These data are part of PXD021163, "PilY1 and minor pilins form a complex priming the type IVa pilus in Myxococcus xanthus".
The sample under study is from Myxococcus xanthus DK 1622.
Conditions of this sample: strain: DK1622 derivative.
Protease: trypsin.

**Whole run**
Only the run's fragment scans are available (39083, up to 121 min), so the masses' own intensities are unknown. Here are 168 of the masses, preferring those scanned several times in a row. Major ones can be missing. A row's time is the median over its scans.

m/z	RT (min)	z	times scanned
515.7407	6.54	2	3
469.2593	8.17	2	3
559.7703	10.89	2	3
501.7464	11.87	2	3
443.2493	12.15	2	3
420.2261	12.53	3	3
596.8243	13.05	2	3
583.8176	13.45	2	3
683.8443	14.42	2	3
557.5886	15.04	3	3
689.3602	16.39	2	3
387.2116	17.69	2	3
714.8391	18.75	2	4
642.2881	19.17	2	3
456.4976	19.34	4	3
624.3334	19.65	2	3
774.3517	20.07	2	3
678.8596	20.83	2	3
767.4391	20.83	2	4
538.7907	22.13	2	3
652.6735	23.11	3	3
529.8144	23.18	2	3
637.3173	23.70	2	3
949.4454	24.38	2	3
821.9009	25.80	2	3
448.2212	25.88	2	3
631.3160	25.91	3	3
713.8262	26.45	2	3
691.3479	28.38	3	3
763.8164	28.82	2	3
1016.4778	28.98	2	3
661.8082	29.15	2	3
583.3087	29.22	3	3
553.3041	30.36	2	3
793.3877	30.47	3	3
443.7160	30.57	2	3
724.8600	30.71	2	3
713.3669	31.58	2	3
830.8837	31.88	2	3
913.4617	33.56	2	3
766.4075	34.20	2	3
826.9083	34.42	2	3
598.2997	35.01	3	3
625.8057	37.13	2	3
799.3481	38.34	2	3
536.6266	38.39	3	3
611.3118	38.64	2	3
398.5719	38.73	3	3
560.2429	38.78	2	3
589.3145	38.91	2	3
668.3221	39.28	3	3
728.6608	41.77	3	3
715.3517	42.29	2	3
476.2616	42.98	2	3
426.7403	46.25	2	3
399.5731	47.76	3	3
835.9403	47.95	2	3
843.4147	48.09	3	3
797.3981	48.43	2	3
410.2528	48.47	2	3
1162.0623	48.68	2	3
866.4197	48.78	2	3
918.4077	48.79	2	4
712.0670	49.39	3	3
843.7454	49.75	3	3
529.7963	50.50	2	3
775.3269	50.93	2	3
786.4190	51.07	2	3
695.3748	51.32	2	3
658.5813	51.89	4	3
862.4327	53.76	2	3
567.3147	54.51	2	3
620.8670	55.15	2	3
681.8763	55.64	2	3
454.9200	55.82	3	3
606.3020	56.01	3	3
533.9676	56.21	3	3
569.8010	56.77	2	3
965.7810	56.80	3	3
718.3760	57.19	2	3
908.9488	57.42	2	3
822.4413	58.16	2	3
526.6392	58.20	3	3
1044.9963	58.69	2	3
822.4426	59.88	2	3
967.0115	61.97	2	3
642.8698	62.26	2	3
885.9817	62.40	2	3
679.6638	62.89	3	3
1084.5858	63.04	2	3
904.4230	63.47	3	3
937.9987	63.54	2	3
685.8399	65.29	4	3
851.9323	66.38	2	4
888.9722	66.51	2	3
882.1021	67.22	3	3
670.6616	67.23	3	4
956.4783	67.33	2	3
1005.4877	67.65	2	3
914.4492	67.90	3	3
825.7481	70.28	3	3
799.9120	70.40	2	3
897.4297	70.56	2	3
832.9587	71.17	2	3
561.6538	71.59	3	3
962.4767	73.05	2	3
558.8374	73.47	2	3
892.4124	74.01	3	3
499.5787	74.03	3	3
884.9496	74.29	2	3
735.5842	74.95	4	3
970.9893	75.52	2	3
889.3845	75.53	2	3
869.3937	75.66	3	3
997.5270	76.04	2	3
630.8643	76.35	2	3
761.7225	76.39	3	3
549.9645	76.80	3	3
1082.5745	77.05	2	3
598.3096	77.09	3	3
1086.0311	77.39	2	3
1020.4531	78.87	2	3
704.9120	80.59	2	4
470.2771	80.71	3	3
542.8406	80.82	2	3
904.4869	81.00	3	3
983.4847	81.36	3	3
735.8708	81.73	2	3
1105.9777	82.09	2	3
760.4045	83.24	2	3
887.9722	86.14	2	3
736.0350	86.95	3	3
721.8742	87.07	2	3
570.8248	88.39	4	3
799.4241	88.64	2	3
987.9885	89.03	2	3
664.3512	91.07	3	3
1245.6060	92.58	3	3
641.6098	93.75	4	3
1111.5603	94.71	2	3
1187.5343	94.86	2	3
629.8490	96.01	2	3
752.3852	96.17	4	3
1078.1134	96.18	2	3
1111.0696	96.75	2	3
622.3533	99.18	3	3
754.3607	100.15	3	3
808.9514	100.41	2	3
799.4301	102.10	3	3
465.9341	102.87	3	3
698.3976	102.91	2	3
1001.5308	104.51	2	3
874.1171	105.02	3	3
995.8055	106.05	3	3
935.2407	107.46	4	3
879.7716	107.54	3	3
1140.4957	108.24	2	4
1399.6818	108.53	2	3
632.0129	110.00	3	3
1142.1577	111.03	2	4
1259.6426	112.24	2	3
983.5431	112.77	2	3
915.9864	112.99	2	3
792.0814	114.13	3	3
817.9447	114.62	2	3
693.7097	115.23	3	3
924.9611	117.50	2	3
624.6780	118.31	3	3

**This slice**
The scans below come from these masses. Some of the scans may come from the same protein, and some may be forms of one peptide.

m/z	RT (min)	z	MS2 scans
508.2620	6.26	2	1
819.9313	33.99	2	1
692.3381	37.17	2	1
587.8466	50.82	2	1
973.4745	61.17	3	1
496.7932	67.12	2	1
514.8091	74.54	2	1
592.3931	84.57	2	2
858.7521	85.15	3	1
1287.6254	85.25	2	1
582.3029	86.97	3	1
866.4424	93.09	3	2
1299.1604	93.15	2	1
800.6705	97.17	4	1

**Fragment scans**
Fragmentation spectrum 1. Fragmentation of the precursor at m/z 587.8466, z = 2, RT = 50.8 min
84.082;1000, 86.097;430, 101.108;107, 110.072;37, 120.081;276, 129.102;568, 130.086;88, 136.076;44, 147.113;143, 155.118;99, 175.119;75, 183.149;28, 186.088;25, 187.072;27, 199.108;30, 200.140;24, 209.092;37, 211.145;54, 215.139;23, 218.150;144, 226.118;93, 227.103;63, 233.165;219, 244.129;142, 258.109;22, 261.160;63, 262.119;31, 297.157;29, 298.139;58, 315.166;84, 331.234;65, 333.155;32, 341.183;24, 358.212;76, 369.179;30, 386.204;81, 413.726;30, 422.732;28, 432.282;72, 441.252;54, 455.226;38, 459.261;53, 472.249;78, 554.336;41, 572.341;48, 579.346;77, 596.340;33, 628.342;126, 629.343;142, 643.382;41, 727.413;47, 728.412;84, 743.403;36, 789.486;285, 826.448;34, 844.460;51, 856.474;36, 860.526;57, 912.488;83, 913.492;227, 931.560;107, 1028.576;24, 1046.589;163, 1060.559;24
Peak assignments: y1 +K = 147.113, y2 +A = 218.150, y3 +L = 331.234, y4 +T = 432.282, y5 +F = 579.346, y7 +PL = 789.486, y8 +A = 860.526, y9 +A = 931.560, y10 +D = 1046.589, b2 +KD = 244.129, b3 +A = 315.166, b4 +A = 386.204, b6 +PL = 596.340, b7 +F = 743.403, b8 +T = 844.460, b8²⁺ = 422.732, b10 +LA = 1028.576, y1-H2O = 129.102, y1-NH3 = 130.086, y2-H2O = 200.140, b2-H2O = 226.118, b2-NH3 = 227.103, b3-H2O = 297.157, b3-NH3 = 298.139, b4-NH3 = 369.179, b8-H2O = 826.448, b8-H2O²⁺ = 413.726, a1 = 101.108, internal PL-CO = 183.149, internal DA = 187.072, internal PL = 211.145, internal TL = 215.139, internal DAA = 258.109, internal PLF = 358.212, internal PLFT = 459.261, internal PLFTL = 572.341, internal PLFTLA = 643.382, Imm-K-NH3 = 84.082, Imm-L/I = 86.097, Imm-F = 120.081
Top hit: KDAAPLFTLAK (prob. 0.99)
Protein: DofB protein (dofB, Q1D4M7)
Probably co-isolated: LFGGAVGVPAER, 2+, precursor 586.83. Ions: y1 = 175.119, b2 = 261.160, y4 = 472.249, y6 = 628.342, y7 = 727.413, y10 = 912.488

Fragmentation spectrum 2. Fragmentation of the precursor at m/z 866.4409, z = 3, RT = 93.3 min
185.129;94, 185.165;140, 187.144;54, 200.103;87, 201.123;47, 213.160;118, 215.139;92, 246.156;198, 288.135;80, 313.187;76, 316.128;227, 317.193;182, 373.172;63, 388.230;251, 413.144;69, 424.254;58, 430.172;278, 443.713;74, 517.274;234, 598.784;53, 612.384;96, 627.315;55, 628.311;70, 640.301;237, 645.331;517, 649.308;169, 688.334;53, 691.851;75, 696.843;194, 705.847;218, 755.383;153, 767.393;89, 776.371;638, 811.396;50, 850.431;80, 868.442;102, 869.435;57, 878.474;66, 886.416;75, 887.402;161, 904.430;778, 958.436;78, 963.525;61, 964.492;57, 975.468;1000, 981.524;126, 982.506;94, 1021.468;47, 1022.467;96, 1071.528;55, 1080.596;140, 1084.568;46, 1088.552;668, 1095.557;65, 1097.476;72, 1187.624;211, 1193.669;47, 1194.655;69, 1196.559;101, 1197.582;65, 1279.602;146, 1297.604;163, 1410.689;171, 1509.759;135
Peak assignments: y2 +AR = 246.156, y3 +A = 317.193, y4 +A = 388.230, y5 +E = 517.274, y6 +Q = 645.331, y7 +M = 776.371, y8 +Q = 904.430, y9 +A = 975.468, y10 +L = 1088.552, y11 +V = 1187.624, y20²⁺ = 1084.568, b2 +WE = 316.128, b3 +N = 430.172, b10 = 1196.559, b10²⁺ = 598.784, b11 +T = 1297.604, b11²⁺ = 649.308, b12 +L = 1410.689, b12²⁺ = 705.847, b13 +V = 1509.759, b13²⁺ = 755.383, y6-H2O = 627.315, y6-NH3 = 628.311, y8-H2O = 886.416, y8-NH3 = 887.402, y8-H2O²⁺ = 443.713, y9-NH3 = 958.436, y10-NH3 = 1071.528, b3-NH3 = 413.144, b11-H2O = 1279.602, b11-H2O²⁺ = 640.301, b12-H2O²⁺ = 696.843, a2 = 288.135, internal LA = 185.129, internal LV-CO = 185.165, internal TL-CO = 187.144, internal AQ = 200.103, internal VT = 201.123, internal LV = 213.160, internal TL = 215.139, internal LAQ = 313.187, internal KED = 373.172, internal PPTK = 424.254
Top hit: WENPPTKEDVTLVLAQMQEAAAR (prob. 0.99)
Protein: DofB protein (dofB, Q1D4M7)

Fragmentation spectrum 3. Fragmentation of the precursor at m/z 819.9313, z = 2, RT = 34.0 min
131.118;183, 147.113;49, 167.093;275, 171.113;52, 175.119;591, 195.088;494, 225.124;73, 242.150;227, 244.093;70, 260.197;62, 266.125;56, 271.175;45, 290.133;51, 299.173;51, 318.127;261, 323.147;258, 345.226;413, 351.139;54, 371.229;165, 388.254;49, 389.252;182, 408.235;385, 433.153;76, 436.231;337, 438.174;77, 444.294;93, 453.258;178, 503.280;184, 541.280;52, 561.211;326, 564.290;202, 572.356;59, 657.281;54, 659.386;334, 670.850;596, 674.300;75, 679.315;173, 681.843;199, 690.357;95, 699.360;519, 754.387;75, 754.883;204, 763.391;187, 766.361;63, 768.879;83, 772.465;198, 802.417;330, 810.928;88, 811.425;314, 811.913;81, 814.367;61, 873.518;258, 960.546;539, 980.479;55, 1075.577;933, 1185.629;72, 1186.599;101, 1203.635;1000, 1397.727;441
Peak assignments: y1 +R = 175.119, y3 +GL = 345.226, y4 +V = 444.294, y5 +Q = 572.356, y6 +S = 659.386, y7 +L = 772.465, y8 +T = 873.518, y9 +S = 960.546, y10 +D = 1075.577, y11 +Q = 1203.635, y12²⁺ +H = 670.850, y13 +G = 1397.727, y13²⁺ = 699.360, y14²⁺ +Q = 763.391, b2 +LQ = 242.150, b3 +G = 299.173, b4 +H = 436.231, b5 +Q = 564.290, b6 +D = 679.315, b9 +STL = 980.479, y11-H2O = 1185.629, y11-NH3 = 1186.599, y13-H2O²⁺ = 690.357, y14-H2O²⁺ = 754.387, y14-NH3²⁺ = 754.883, b2-NH3 = 225.124, a3 = 271.175, a4 = 408.235, precursor-H2O²⁺ = 810.928, precursor-NH3²⁺ = 811.425, internal GH-CO = 167.093, internal GL = 171.113, internal GH = 195.088, internal QD = 244.093, internal HQ = 266.125, internal QGH = 323.147, internal GHQD = 438.174
Top hit: LQGHQDSTLSQVGLR (prob. 0.99)
Protein: Alpha-ribazole-5'-phosphate phosphatase (cobC, Q1D982)

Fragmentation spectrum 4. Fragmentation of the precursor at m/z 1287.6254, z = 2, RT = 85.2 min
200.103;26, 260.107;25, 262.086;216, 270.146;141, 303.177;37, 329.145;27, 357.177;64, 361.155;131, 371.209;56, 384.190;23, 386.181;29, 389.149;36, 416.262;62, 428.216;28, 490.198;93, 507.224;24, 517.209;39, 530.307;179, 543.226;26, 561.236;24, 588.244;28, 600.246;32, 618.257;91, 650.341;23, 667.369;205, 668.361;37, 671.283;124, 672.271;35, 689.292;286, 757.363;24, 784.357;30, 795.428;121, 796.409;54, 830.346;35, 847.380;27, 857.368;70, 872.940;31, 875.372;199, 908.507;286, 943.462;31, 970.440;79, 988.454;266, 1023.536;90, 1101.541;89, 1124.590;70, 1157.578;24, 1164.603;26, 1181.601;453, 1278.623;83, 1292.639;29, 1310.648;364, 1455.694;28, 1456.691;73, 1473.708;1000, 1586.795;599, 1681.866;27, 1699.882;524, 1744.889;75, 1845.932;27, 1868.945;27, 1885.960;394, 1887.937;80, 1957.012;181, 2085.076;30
Peak assignments: y2 +QR = 303.177, y3 +L = 416.262, y4 +N = 530.307, y5 +H = 667.369, y6 +Q = 795.428, y7 +L = 908.507, y8 +D = 1023.536, y9 +T = 1124.590, y10 +G = 1181.601, y11 +E = 1310.648, y12 +Y = 1473.708, y13 +I = 1586.795, y14 +L = 1699.882, y15 +W = 1885.960, y16 +A = 1957.012, b2 +TC(+57.02) = 262.086, b3 +V = 361.155, b4 +E = 490.198, b5 +Q = 618.257, b6 +A = 689.292, b7 +W = 875.372, b8 +L = 988.454, b9 +I = 1101.541, y5-NH3 = 650.341, y11-H2O = 1292.639, y12-H2O = 1455.694, y12-NH3 = 1456.691, y14-H2O = 1681.866, y15-NH3 = 1868.945, b5-H2O = 600.246, b6-H2O = 671.283, b6-NH3 = 672.271, b7-H2O = 857.368, b8-H2O = 970.440, a7 = 847.380, precursor-H2O²⁺ = 1278.623, internal QA = 200.103, internal C(+57.02)V = 260.107, internal EQA = 329.145, internal VEQ = 357.177, internal AWL = 371.209, internal QAW = 386.181, internal C(+57.02)VE = 389.149, internal VEQA = 428.216, internal C(+57.02)VEQ = 517.209
Top hit: TC(+57.02)VEQAWLIYEGTDLQHNLQR (prob. 0.99)
Protein: DofB protein (dofB, Q1D4M7)

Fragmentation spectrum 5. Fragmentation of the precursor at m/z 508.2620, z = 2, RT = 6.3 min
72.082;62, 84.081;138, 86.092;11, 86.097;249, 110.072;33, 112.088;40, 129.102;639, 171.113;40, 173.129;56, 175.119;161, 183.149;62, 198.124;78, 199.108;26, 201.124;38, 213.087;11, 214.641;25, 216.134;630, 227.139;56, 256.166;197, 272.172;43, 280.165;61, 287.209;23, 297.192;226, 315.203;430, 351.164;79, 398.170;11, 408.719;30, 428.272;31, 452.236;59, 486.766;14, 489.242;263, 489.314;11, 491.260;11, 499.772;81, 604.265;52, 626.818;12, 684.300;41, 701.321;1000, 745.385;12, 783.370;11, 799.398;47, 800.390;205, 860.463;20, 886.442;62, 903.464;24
Peak assignments: y1 +R = 175.119, y4 +ANE = 489.242, y5 +D = 604.265, y6 +P = 701.321, y6²⁺ = 351.164, y7 +V = 800.390, b2 +SK = 216.134, b3 +V = 315.203, y6-NH3 = 684.300, y7-NH3 = 783.370, b2-H2O = 198.124, b2-NH3 = 199.108, b3-H2O = 297.192, a3 = 287.209, internal PD = 213.087, internal PDAN = 398.170, Imm-V = 72.082, Imm-K-NH3 = 84.081, Imm-R-NH3 = 112.088
Top hit: SKVPDANER (prob. 0.99)
Protein: DofB protein (dofB, Q1D4M7)

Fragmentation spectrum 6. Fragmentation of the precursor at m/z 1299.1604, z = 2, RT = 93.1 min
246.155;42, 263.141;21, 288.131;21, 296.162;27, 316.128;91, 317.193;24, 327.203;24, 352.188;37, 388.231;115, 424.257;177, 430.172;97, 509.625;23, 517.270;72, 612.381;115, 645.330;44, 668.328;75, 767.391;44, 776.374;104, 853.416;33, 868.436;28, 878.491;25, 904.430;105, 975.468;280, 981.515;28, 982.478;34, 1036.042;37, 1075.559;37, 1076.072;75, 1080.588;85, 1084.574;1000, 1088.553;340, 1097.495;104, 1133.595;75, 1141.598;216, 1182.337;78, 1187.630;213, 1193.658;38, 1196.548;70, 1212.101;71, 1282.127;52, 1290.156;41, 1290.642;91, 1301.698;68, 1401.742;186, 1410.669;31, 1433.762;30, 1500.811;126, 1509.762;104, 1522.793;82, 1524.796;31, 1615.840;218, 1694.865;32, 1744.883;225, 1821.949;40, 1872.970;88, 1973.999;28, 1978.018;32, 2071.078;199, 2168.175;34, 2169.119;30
The same neutral mass as scan 2, in a different charge state and at about the same time. Recurring here: that scan's y5, y6, y7, y8, y9, y10, y11 and y20²⁺.
Peak assignments: y2 +AR = 246.155, y3 +A = 317.193, y4 +A = 388.231, y5 +E = 517.270, y6 +Q = 645.330, y7 +M = 776.374, y8 +Q = 904.430, y9 +A = 975.468, y10 +L = 1088.553, y11 +V = 1187.630, y13 +TL = 1401.742, y14 +V = 1500.811, y15 +D = 1615.840, y16 +E = 1744.883, y17 +K = 1872.970, y18 +T = 1973.999, y19 +P = 2071.078, y19²⁺ = 1036.042, y20 +P = 2168.175, y20²⁺ = 1084.574, y21²⁺ +N = 1141.598, b2 +WE = 316.128, b3 +N = 430.172, b7 = 853.416, b8 +E = 982.478, b9 +D = 1097.495, b10 +V = 1196.548, b12 +TL = 1410.669, b13 +V = 1509.762, b16 +LAQ = 1821.949, b22²⁺ = 1212.101, y20-H2O²⁺ = 1075.559, y20-NH3²⁺ = 1076.072, a2 = 288.131, precursor-H2O²⁺ = 1290.156, precursor-NH3²⁺ = 1290.642, internal PPT = 296.162, internal PTK = 327.203, internal PPTK = 424.257, internal PPTKED = 668.328
Top hit: WENPPTKEDVTLVLAQMQEAAAR (prob. 0.99)
Protein: DofB protein (dofB, Q1D4M7)

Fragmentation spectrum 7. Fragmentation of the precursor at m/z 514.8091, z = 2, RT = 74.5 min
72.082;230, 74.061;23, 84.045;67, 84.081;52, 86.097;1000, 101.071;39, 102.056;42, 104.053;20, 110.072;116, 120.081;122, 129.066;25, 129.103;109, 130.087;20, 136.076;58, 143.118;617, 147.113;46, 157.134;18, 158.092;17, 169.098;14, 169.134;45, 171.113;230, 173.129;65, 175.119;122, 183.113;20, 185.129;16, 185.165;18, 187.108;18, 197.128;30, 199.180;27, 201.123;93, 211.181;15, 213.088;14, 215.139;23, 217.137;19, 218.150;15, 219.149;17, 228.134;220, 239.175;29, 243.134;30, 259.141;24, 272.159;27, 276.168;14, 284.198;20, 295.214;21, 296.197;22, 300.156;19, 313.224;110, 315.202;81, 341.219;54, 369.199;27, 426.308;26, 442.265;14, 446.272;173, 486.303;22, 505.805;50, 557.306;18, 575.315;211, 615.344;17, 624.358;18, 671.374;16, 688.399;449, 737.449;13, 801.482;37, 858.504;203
Peak assignments: y1 +R = 175.119, y2 +T = 276.168, y4 +GL = 446.272, y5 +E = 575.315, y6 +L = 688.399, y7 +I = 801.482, y8 +G = 858.504, y9²⁺ +L = 486.303, b2 +GL = 171.113, b3 +G = 228.134, b4 +I = 341.219, y1-NH3 = 158.092, y2-NH3 = 259.141, y5-H2O = 557.306, y6-NH3 = 671.374, a2 = 143.118, a4 = 313.224, precursor-H2O²⁺ = 505.805, internal LT-H2O = 197.128, internal LT = 215.139, internal LE = 243.134, internal GLT = 272.159, internal LGI = 284.198, internal LEG = 300.156, Imm-T = 74.061, Imm-E-H2O = 84.045, Imm-L/I = 86.097, Imm-E = 102.056
Top hit: GLGILEGLTR (prob. 0.99)
Protein: Alpha-ribazole-5'-phosphate phosphatase (cobC, Q1D982)

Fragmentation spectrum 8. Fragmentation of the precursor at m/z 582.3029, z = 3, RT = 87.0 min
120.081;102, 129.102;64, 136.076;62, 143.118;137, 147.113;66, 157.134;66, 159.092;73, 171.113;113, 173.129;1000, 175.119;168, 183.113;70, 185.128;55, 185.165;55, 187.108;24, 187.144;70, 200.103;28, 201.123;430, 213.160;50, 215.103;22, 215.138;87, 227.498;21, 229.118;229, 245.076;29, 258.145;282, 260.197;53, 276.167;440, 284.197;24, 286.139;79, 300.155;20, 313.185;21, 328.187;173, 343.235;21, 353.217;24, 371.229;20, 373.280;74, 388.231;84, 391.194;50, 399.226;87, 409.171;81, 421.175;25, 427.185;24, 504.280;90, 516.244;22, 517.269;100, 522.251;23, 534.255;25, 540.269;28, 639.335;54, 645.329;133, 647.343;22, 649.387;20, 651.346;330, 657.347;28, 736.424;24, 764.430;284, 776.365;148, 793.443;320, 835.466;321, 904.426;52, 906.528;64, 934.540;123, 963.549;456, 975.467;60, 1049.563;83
Against scan 2, the neutral mass is about 852.41 Da lighter. Recurring here: scan 2's y4, y5, y6, y7, y8 and y9. Shifted by that mass: that scan's b13 to 657.347 (b6 here).
Peak assignments: y1 +R = 175.119, y4 +AAA = 388.231, y5 +E = 517.269, y6 +Q = 645.329, y7 +M = 776.365, y8 +Q = 904.426, y9 +A = 975.467, b2 +ED = 245.076, b6 = 657.347, b4-H2O = 427.185, b5-H2O = 540.269, b6-H2O = 639.335
Top hit: EDVTLVLAQMQEAAAR (prob. 0.90)
Protein: DofB protein (dofB, Q1D4M7)

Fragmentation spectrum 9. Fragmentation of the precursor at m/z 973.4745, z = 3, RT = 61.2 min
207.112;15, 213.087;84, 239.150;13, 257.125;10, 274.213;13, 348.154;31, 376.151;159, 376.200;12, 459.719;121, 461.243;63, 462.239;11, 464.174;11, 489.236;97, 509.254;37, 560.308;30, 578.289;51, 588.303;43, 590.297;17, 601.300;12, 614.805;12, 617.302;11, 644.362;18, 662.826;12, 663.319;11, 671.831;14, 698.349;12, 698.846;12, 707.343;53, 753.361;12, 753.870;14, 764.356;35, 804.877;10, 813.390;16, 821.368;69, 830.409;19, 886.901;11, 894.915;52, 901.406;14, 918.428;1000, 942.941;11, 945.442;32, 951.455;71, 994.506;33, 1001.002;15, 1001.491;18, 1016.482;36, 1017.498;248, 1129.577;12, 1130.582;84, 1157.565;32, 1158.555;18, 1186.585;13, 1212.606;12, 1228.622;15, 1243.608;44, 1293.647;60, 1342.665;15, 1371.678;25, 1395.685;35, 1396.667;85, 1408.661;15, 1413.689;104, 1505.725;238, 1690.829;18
Peak assignments: y5 = 578.289, y6 +E = 707.343, y7 +G = 764.356, y8 +G = 821.368, y9 +P = 918.428, y9²⁺ = 459.719, y10 +V = 1017.498, y10²⁺ = 509.254, y11 +I = 1130.582, y12 +Y = 1293.647, y13 +D = 1408.661, y14 +P = 1505.725, y14²⁺ = 753.361, y17 +GGA = 1690.829, y27²⁺ = 1395.685, b8²⁺ = 462.239, b9 +A = 994.506, b10 +Y = 1157.565, b11 +A = 1228.622, b11²⁺ = 614.805, b13 +GG = 1342.665, b13²⁺ = 671.831, b14 +A = 1413.689, b16²⁺ +PD = 813.390, b17²⁺ +Y = 894.915, b18²⁺ +I = 951.455, b19²⁺ +V = 1001.002, y9-NH3 = 901.406, b2-H2O = 239.150, b9-NH3²⁺ = 489.236, b13-H2O²⁺ = 662.826, b13-NH3²⁺ = 663.319, b14-NH3 = 1396.667, b14-H2O²⁺ = 698.349, b14-NH3²⁺ = 698.846, b16-NH3²⁺ = 804.877, b18-NH3²⁺ = 942.941, a10 = 1129.577, internal PD = 213.087, internal AGGA = 257.125, internal PDY = 376.151, internal PDYIV = 588.303, internal PDVFAA = 601.300
Top hit: QKHPDVFAAYAGGAPDYIVPGGESTSQR (prob. 0.99)
Protein: Alpha-ribazole-5'-phosphate phosphatase (cobC, Q1D982)

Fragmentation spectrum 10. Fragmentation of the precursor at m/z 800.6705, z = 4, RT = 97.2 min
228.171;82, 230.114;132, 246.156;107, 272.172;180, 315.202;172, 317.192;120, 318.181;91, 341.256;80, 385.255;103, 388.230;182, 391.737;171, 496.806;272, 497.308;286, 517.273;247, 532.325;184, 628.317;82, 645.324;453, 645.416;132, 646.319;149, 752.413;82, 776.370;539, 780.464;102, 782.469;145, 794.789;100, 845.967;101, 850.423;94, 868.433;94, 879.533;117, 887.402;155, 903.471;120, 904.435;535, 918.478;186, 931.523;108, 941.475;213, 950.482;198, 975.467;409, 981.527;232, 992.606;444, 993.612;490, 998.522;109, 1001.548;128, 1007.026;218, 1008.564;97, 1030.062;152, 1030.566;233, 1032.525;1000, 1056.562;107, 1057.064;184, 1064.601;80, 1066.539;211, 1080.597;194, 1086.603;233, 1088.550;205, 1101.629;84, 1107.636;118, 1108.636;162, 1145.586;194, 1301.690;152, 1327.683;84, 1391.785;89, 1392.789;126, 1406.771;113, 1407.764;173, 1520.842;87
Against scan 6, this peptide measures about 602.35 Da heavier. The peaks in common include that scan's y3, y4, y5, y6, y7, y8, y9 and y10. Shifted by that mass: scan 6's b2 to 918.478 (b7 here), b3 to 1032.525 (b8 here).
Peak assignments: y2 +AR = 246.156, y3 +A = 317.192, y4 +A = 388.230, y5 +E = 517.273, y6 +Q = 645.324, y7 +M = 776.370, y8 +Q = 904.435, y9 +A = 975.467, y10 +L = 1088.550, b7 = 918.478, b8 +N = 1032.525, b11 +PPT = 1327.683, b14²⁺ +KED = 850.423, b16²⁺ +VT = 950.482, b17²⁺ +L = 1007.026, b18²⁺ +V = 1056.562, y8-NH3 = 887.402, b16-H2O²⁺ = 941.475, b18²⁺ isotope = 1057.064
Top hit: VIFSRWENPPTKEDVTLVLAQMQEAAAR (prob. 0.99)
Protein: DofB protein (dofB, Q1D4M7)
Probably co-isolated: KVLGPDVAVQGNLDPLHLFLPR, 3+, precursor 800.13. Ions: b2 = 228.171, y2 = 272.172, b3 = 341.256, y3 = 385.255, y4 = 532.325, b8 = 780.464, y6 = 782.469, b9 = 879.533, y8 = 992.606, y9 = 1107.636, y12 = 1391.785, b14 = 1406.771

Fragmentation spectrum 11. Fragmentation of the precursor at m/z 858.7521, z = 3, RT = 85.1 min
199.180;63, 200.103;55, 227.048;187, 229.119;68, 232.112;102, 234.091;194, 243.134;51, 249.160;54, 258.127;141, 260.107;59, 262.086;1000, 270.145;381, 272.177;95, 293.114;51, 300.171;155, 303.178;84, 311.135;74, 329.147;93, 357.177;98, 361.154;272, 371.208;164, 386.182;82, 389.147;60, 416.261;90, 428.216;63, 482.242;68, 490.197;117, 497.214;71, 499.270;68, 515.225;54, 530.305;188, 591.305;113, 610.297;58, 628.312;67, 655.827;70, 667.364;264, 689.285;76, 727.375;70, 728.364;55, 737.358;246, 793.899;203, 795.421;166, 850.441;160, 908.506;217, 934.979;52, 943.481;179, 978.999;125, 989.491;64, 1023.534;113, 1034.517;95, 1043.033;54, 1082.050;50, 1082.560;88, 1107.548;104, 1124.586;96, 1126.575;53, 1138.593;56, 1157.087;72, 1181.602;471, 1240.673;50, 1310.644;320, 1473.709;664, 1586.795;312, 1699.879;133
The same neutral mass as scan 4, at another charge and at about the same time. The peaks in common include that scan's y7, y8, y9, y10, y11, y12, y13 and y14.
Peak assignments: y2 +QR = 303.178, y3 +L = 416.261, y4 +N = 530.305, y5 +H = 667.364, y6 +Q = 795.421, y7 +L = 908.506, y8 +D = 1023.534, y9 +T = 1124.586, y10 +G = 1181.602, y10²⁺ = 591.305, y11 +E = 1310.644, y11²⁺ = 655.827, y12 +Y = 1473.709, y12²⁺ = 737.358, y13 +I = 1586.795, y13²⁺ = 793.899, y14 +L = 1699.879, y14²⁺ = 850.441, y15²⁺ +W = 943.481, y16²⁺ +A = 978.999, y17²⁺ +Q = 1043.033, y18²⁺ +E = 1107.548, y19²⁺ +V = 1157.087, b2 +TC(+57.02) = 262.086, b3 +V = 361.154, b4 +E = 490.197, y17-NH3²⁺ = 1034.517, a2 = 234.091, internal QA = 200.103, internal VE = 229.119, internal C(+57.02)V-CO = 232.112, internal C(+57.02)V = 260.107, internal WL-CO = 272.177, internal YE = 293.114, internal WL = 300.171, internal EQA-H2O = 311.135, internal EQA = 329.147, internal VEQ = 357.177, internal AWL = 371.208, internal QAW = 386.182, internal C(+57.02)VE = 389.147, internal VEQA = 428.216, internal QAWL = 499.270, internal EQAW = 515.225
Top hit: TC(+57.02)VEQAWLIYEGTDLQHNLQR (prob. 0.99)
Protein: DofB protein (dofB, Q1D4M7)

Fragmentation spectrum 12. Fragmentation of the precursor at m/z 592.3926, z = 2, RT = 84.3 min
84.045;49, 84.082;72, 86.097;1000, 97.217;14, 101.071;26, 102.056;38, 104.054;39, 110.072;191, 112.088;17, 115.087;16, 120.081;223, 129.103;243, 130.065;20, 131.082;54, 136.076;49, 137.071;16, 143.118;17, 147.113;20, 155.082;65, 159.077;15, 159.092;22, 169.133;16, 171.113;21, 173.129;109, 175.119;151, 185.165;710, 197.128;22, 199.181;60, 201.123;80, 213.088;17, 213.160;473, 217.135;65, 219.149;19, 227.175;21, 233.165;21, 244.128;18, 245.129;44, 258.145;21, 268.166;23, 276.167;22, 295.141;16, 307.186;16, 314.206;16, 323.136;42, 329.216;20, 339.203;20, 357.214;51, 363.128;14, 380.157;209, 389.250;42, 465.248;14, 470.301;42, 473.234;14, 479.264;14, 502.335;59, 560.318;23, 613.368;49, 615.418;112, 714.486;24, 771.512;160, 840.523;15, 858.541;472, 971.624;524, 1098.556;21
Peak assignments: y1 +R = 175.119, y2 +T = 276.167, y3 +L = 389.250, y4 +I = 502.335, y5 +L = 615.418, y6 +V = 714.486, y7 +G = 771.512, y8 +S = 858.541, y9 +I = 971.624, b2 +VI = 213.160, b5 +ISG = 470.301, y8-H2O = 840.523, a2 = 185.165, internal IS-CO = 173.129, internal II-CO = 199.181, internal IS = 201.123, internal II = 227.175, internal SGV = 244.128, internal ISG = 258.145, internal IIS = 314.206, internal ISGV = 357.214, Imm-L/I = 86.097, Imm-R-NH3 = 112.088
Top hit: VIISGVLILTR (prob. 0.99)
Protein: DofB protein (dofB, Q1D4M7)

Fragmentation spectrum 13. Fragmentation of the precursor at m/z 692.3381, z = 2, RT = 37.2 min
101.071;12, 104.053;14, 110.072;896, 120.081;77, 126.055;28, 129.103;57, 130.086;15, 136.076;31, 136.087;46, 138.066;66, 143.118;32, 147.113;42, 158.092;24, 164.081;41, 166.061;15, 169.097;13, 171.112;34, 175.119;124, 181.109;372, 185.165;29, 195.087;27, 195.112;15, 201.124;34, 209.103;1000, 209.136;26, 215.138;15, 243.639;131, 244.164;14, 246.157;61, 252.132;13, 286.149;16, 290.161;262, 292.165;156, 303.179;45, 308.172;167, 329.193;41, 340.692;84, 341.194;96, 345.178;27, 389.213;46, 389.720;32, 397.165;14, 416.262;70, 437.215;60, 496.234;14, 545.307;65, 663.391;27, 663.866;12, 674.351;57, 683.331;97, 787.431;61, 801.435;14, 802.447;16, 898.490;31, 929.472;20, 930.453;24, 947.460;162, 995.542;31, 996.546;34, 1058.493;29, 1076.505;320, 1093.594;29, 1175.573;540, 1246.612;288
Peak assignments: y1 +R = 175.119, y2 +A = 246.157, y3 +G = 303.179, y4 +L = 416.262, y5 +E = 545.307, y6 +E = 674.351, y7 +L = 787.431, y8 +C(+57.02) = 947.460, y9 +E = 1076.505, y10 +V = 1175.573, y11 +A = 1246.612, b2 +HA = 209.103, b3 +V = 308.172, b4 +E = 437.215, y1-NH3 = 158.092, y3-NH3 = 286.149, y9-H2O = 1058.493, b3-H2O = 290.161, a2 = 181.109, precursor-H2O²⁺ = 683.331, internal AV-CO = 143.118, internal AV = 171.112, Imm-H = 110.072
Top hit: HAVEC(+57.02)LEELGAR (prob. 0.99)
Protein: Alpha-ribazole-5'-phosphate phosphatase (cobC, Q1D982)

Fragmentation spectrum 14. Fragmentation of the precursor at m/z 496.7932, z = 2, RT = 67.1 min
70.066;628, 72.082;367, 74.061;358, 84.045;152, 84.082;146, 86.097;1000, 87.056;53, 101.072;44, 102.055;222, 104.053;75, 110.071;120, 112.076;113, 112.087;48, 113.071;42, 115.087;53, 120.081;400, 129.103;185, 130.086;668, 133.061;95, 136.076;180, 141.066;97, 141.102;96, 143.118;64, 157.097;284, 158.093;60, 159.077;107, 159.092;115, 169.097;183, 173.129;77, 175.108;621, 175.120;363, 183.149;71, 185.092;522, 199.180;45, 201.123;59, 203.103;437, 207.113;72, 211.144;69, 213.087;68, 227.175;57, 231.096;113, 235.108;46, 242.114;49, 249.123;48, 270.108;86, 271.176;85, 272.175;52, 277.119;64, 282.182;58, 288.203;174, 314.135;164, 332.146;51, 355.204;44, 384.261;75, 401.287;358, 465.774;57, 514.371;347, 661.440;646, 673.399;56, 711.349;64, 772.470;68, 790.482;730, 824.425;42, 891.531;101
Peak assignments: y1 +R = 175.120, y2 +L = 288.203, y3 +L = 401.287, y4 +I = 514.371, y5 +F = 661.440, y6 +E = 790.482, y7 +T = 891.531, b2 +TT = 203.103, b3 +E = 332.146, y1-NH3 = 158.093, y2-NH3 = 271.176, y3-NH3 = 384.261, y6-H2O = 772.470, b2-H2O = 185.092, b3-H2O = 314.135, a1 = 74.061, a2 = 175.108, internal IL-CO = 199.180, internal TE-H2O = 213.087, internal IL = 227.175, internal TE = 231.096, internal EF-CO = 249.123, internal EF = 277.119, Imm-E-H2O = 84.045, Imm-L/I = 86.097, Imm-E = 102.055, Imm-R-NH3 = 112.087, Imm-F = 120.081
Top hit: TTEFILLR (prob. 0.99)
Protein: Alpha-ribazole-5'-phosphate phosphatase (cobC, Q1D982)

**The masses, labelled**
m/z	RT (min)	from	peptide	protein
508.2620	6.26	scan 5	SKVPDANER	dofB
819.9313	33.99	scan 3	LQGHQDSTLSQVGLR	cobC
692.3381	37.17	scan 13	HAVEC(+57.02)LEELGAR	cobC
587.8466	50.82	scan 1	KDAAPLFTLAK	dofB
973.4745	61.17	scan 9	QKHPDVFAAYAGGAPDYIVPGGESTSQR	cobC
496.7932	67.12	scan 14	TTEFILLR	cobC
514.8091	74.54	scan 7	GLGILEGLTR	cobC
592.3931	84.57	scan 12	VIISGVLILTR	dofB
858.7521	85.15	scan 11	TC(+57.02)VEQAWLIYEGTDLQHNLQR	dofB
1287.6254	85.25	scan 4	TC(+57.02)VEQAWLIYEGTDLQHNLQR	dofB
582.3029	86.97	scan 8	EDVTLVLAQMQEAAAR	dofB
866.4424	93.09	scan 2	WENPPTKEDVTLVLAQMQEAAAR	dofB
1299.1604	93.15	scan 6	WENPPTKEDVTLVLAQMQEAAAR	dofB
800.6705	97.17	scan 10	VIFSRWENPPTKEDVTLVLAQMQEAAAR	dofB

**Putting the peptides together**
- Scans 1, 2, 4, 5, 6, 8, 10, 11 and 12: 7 peptides of DofB protein (dofB, Q1D4M7). These scans cover residues 14-41, 56-64, 77-108 and 133-143 of its 149 residues.
- Scans 3, 7, 9, 13 and 14: 5 peptides of Alpha-ribazole-5'-phosphate phosphatase (cobC, Q1D982). These scans cover residues 2-9, 21-35, 85-94, 99-126 and 129-140 of its 209 residues.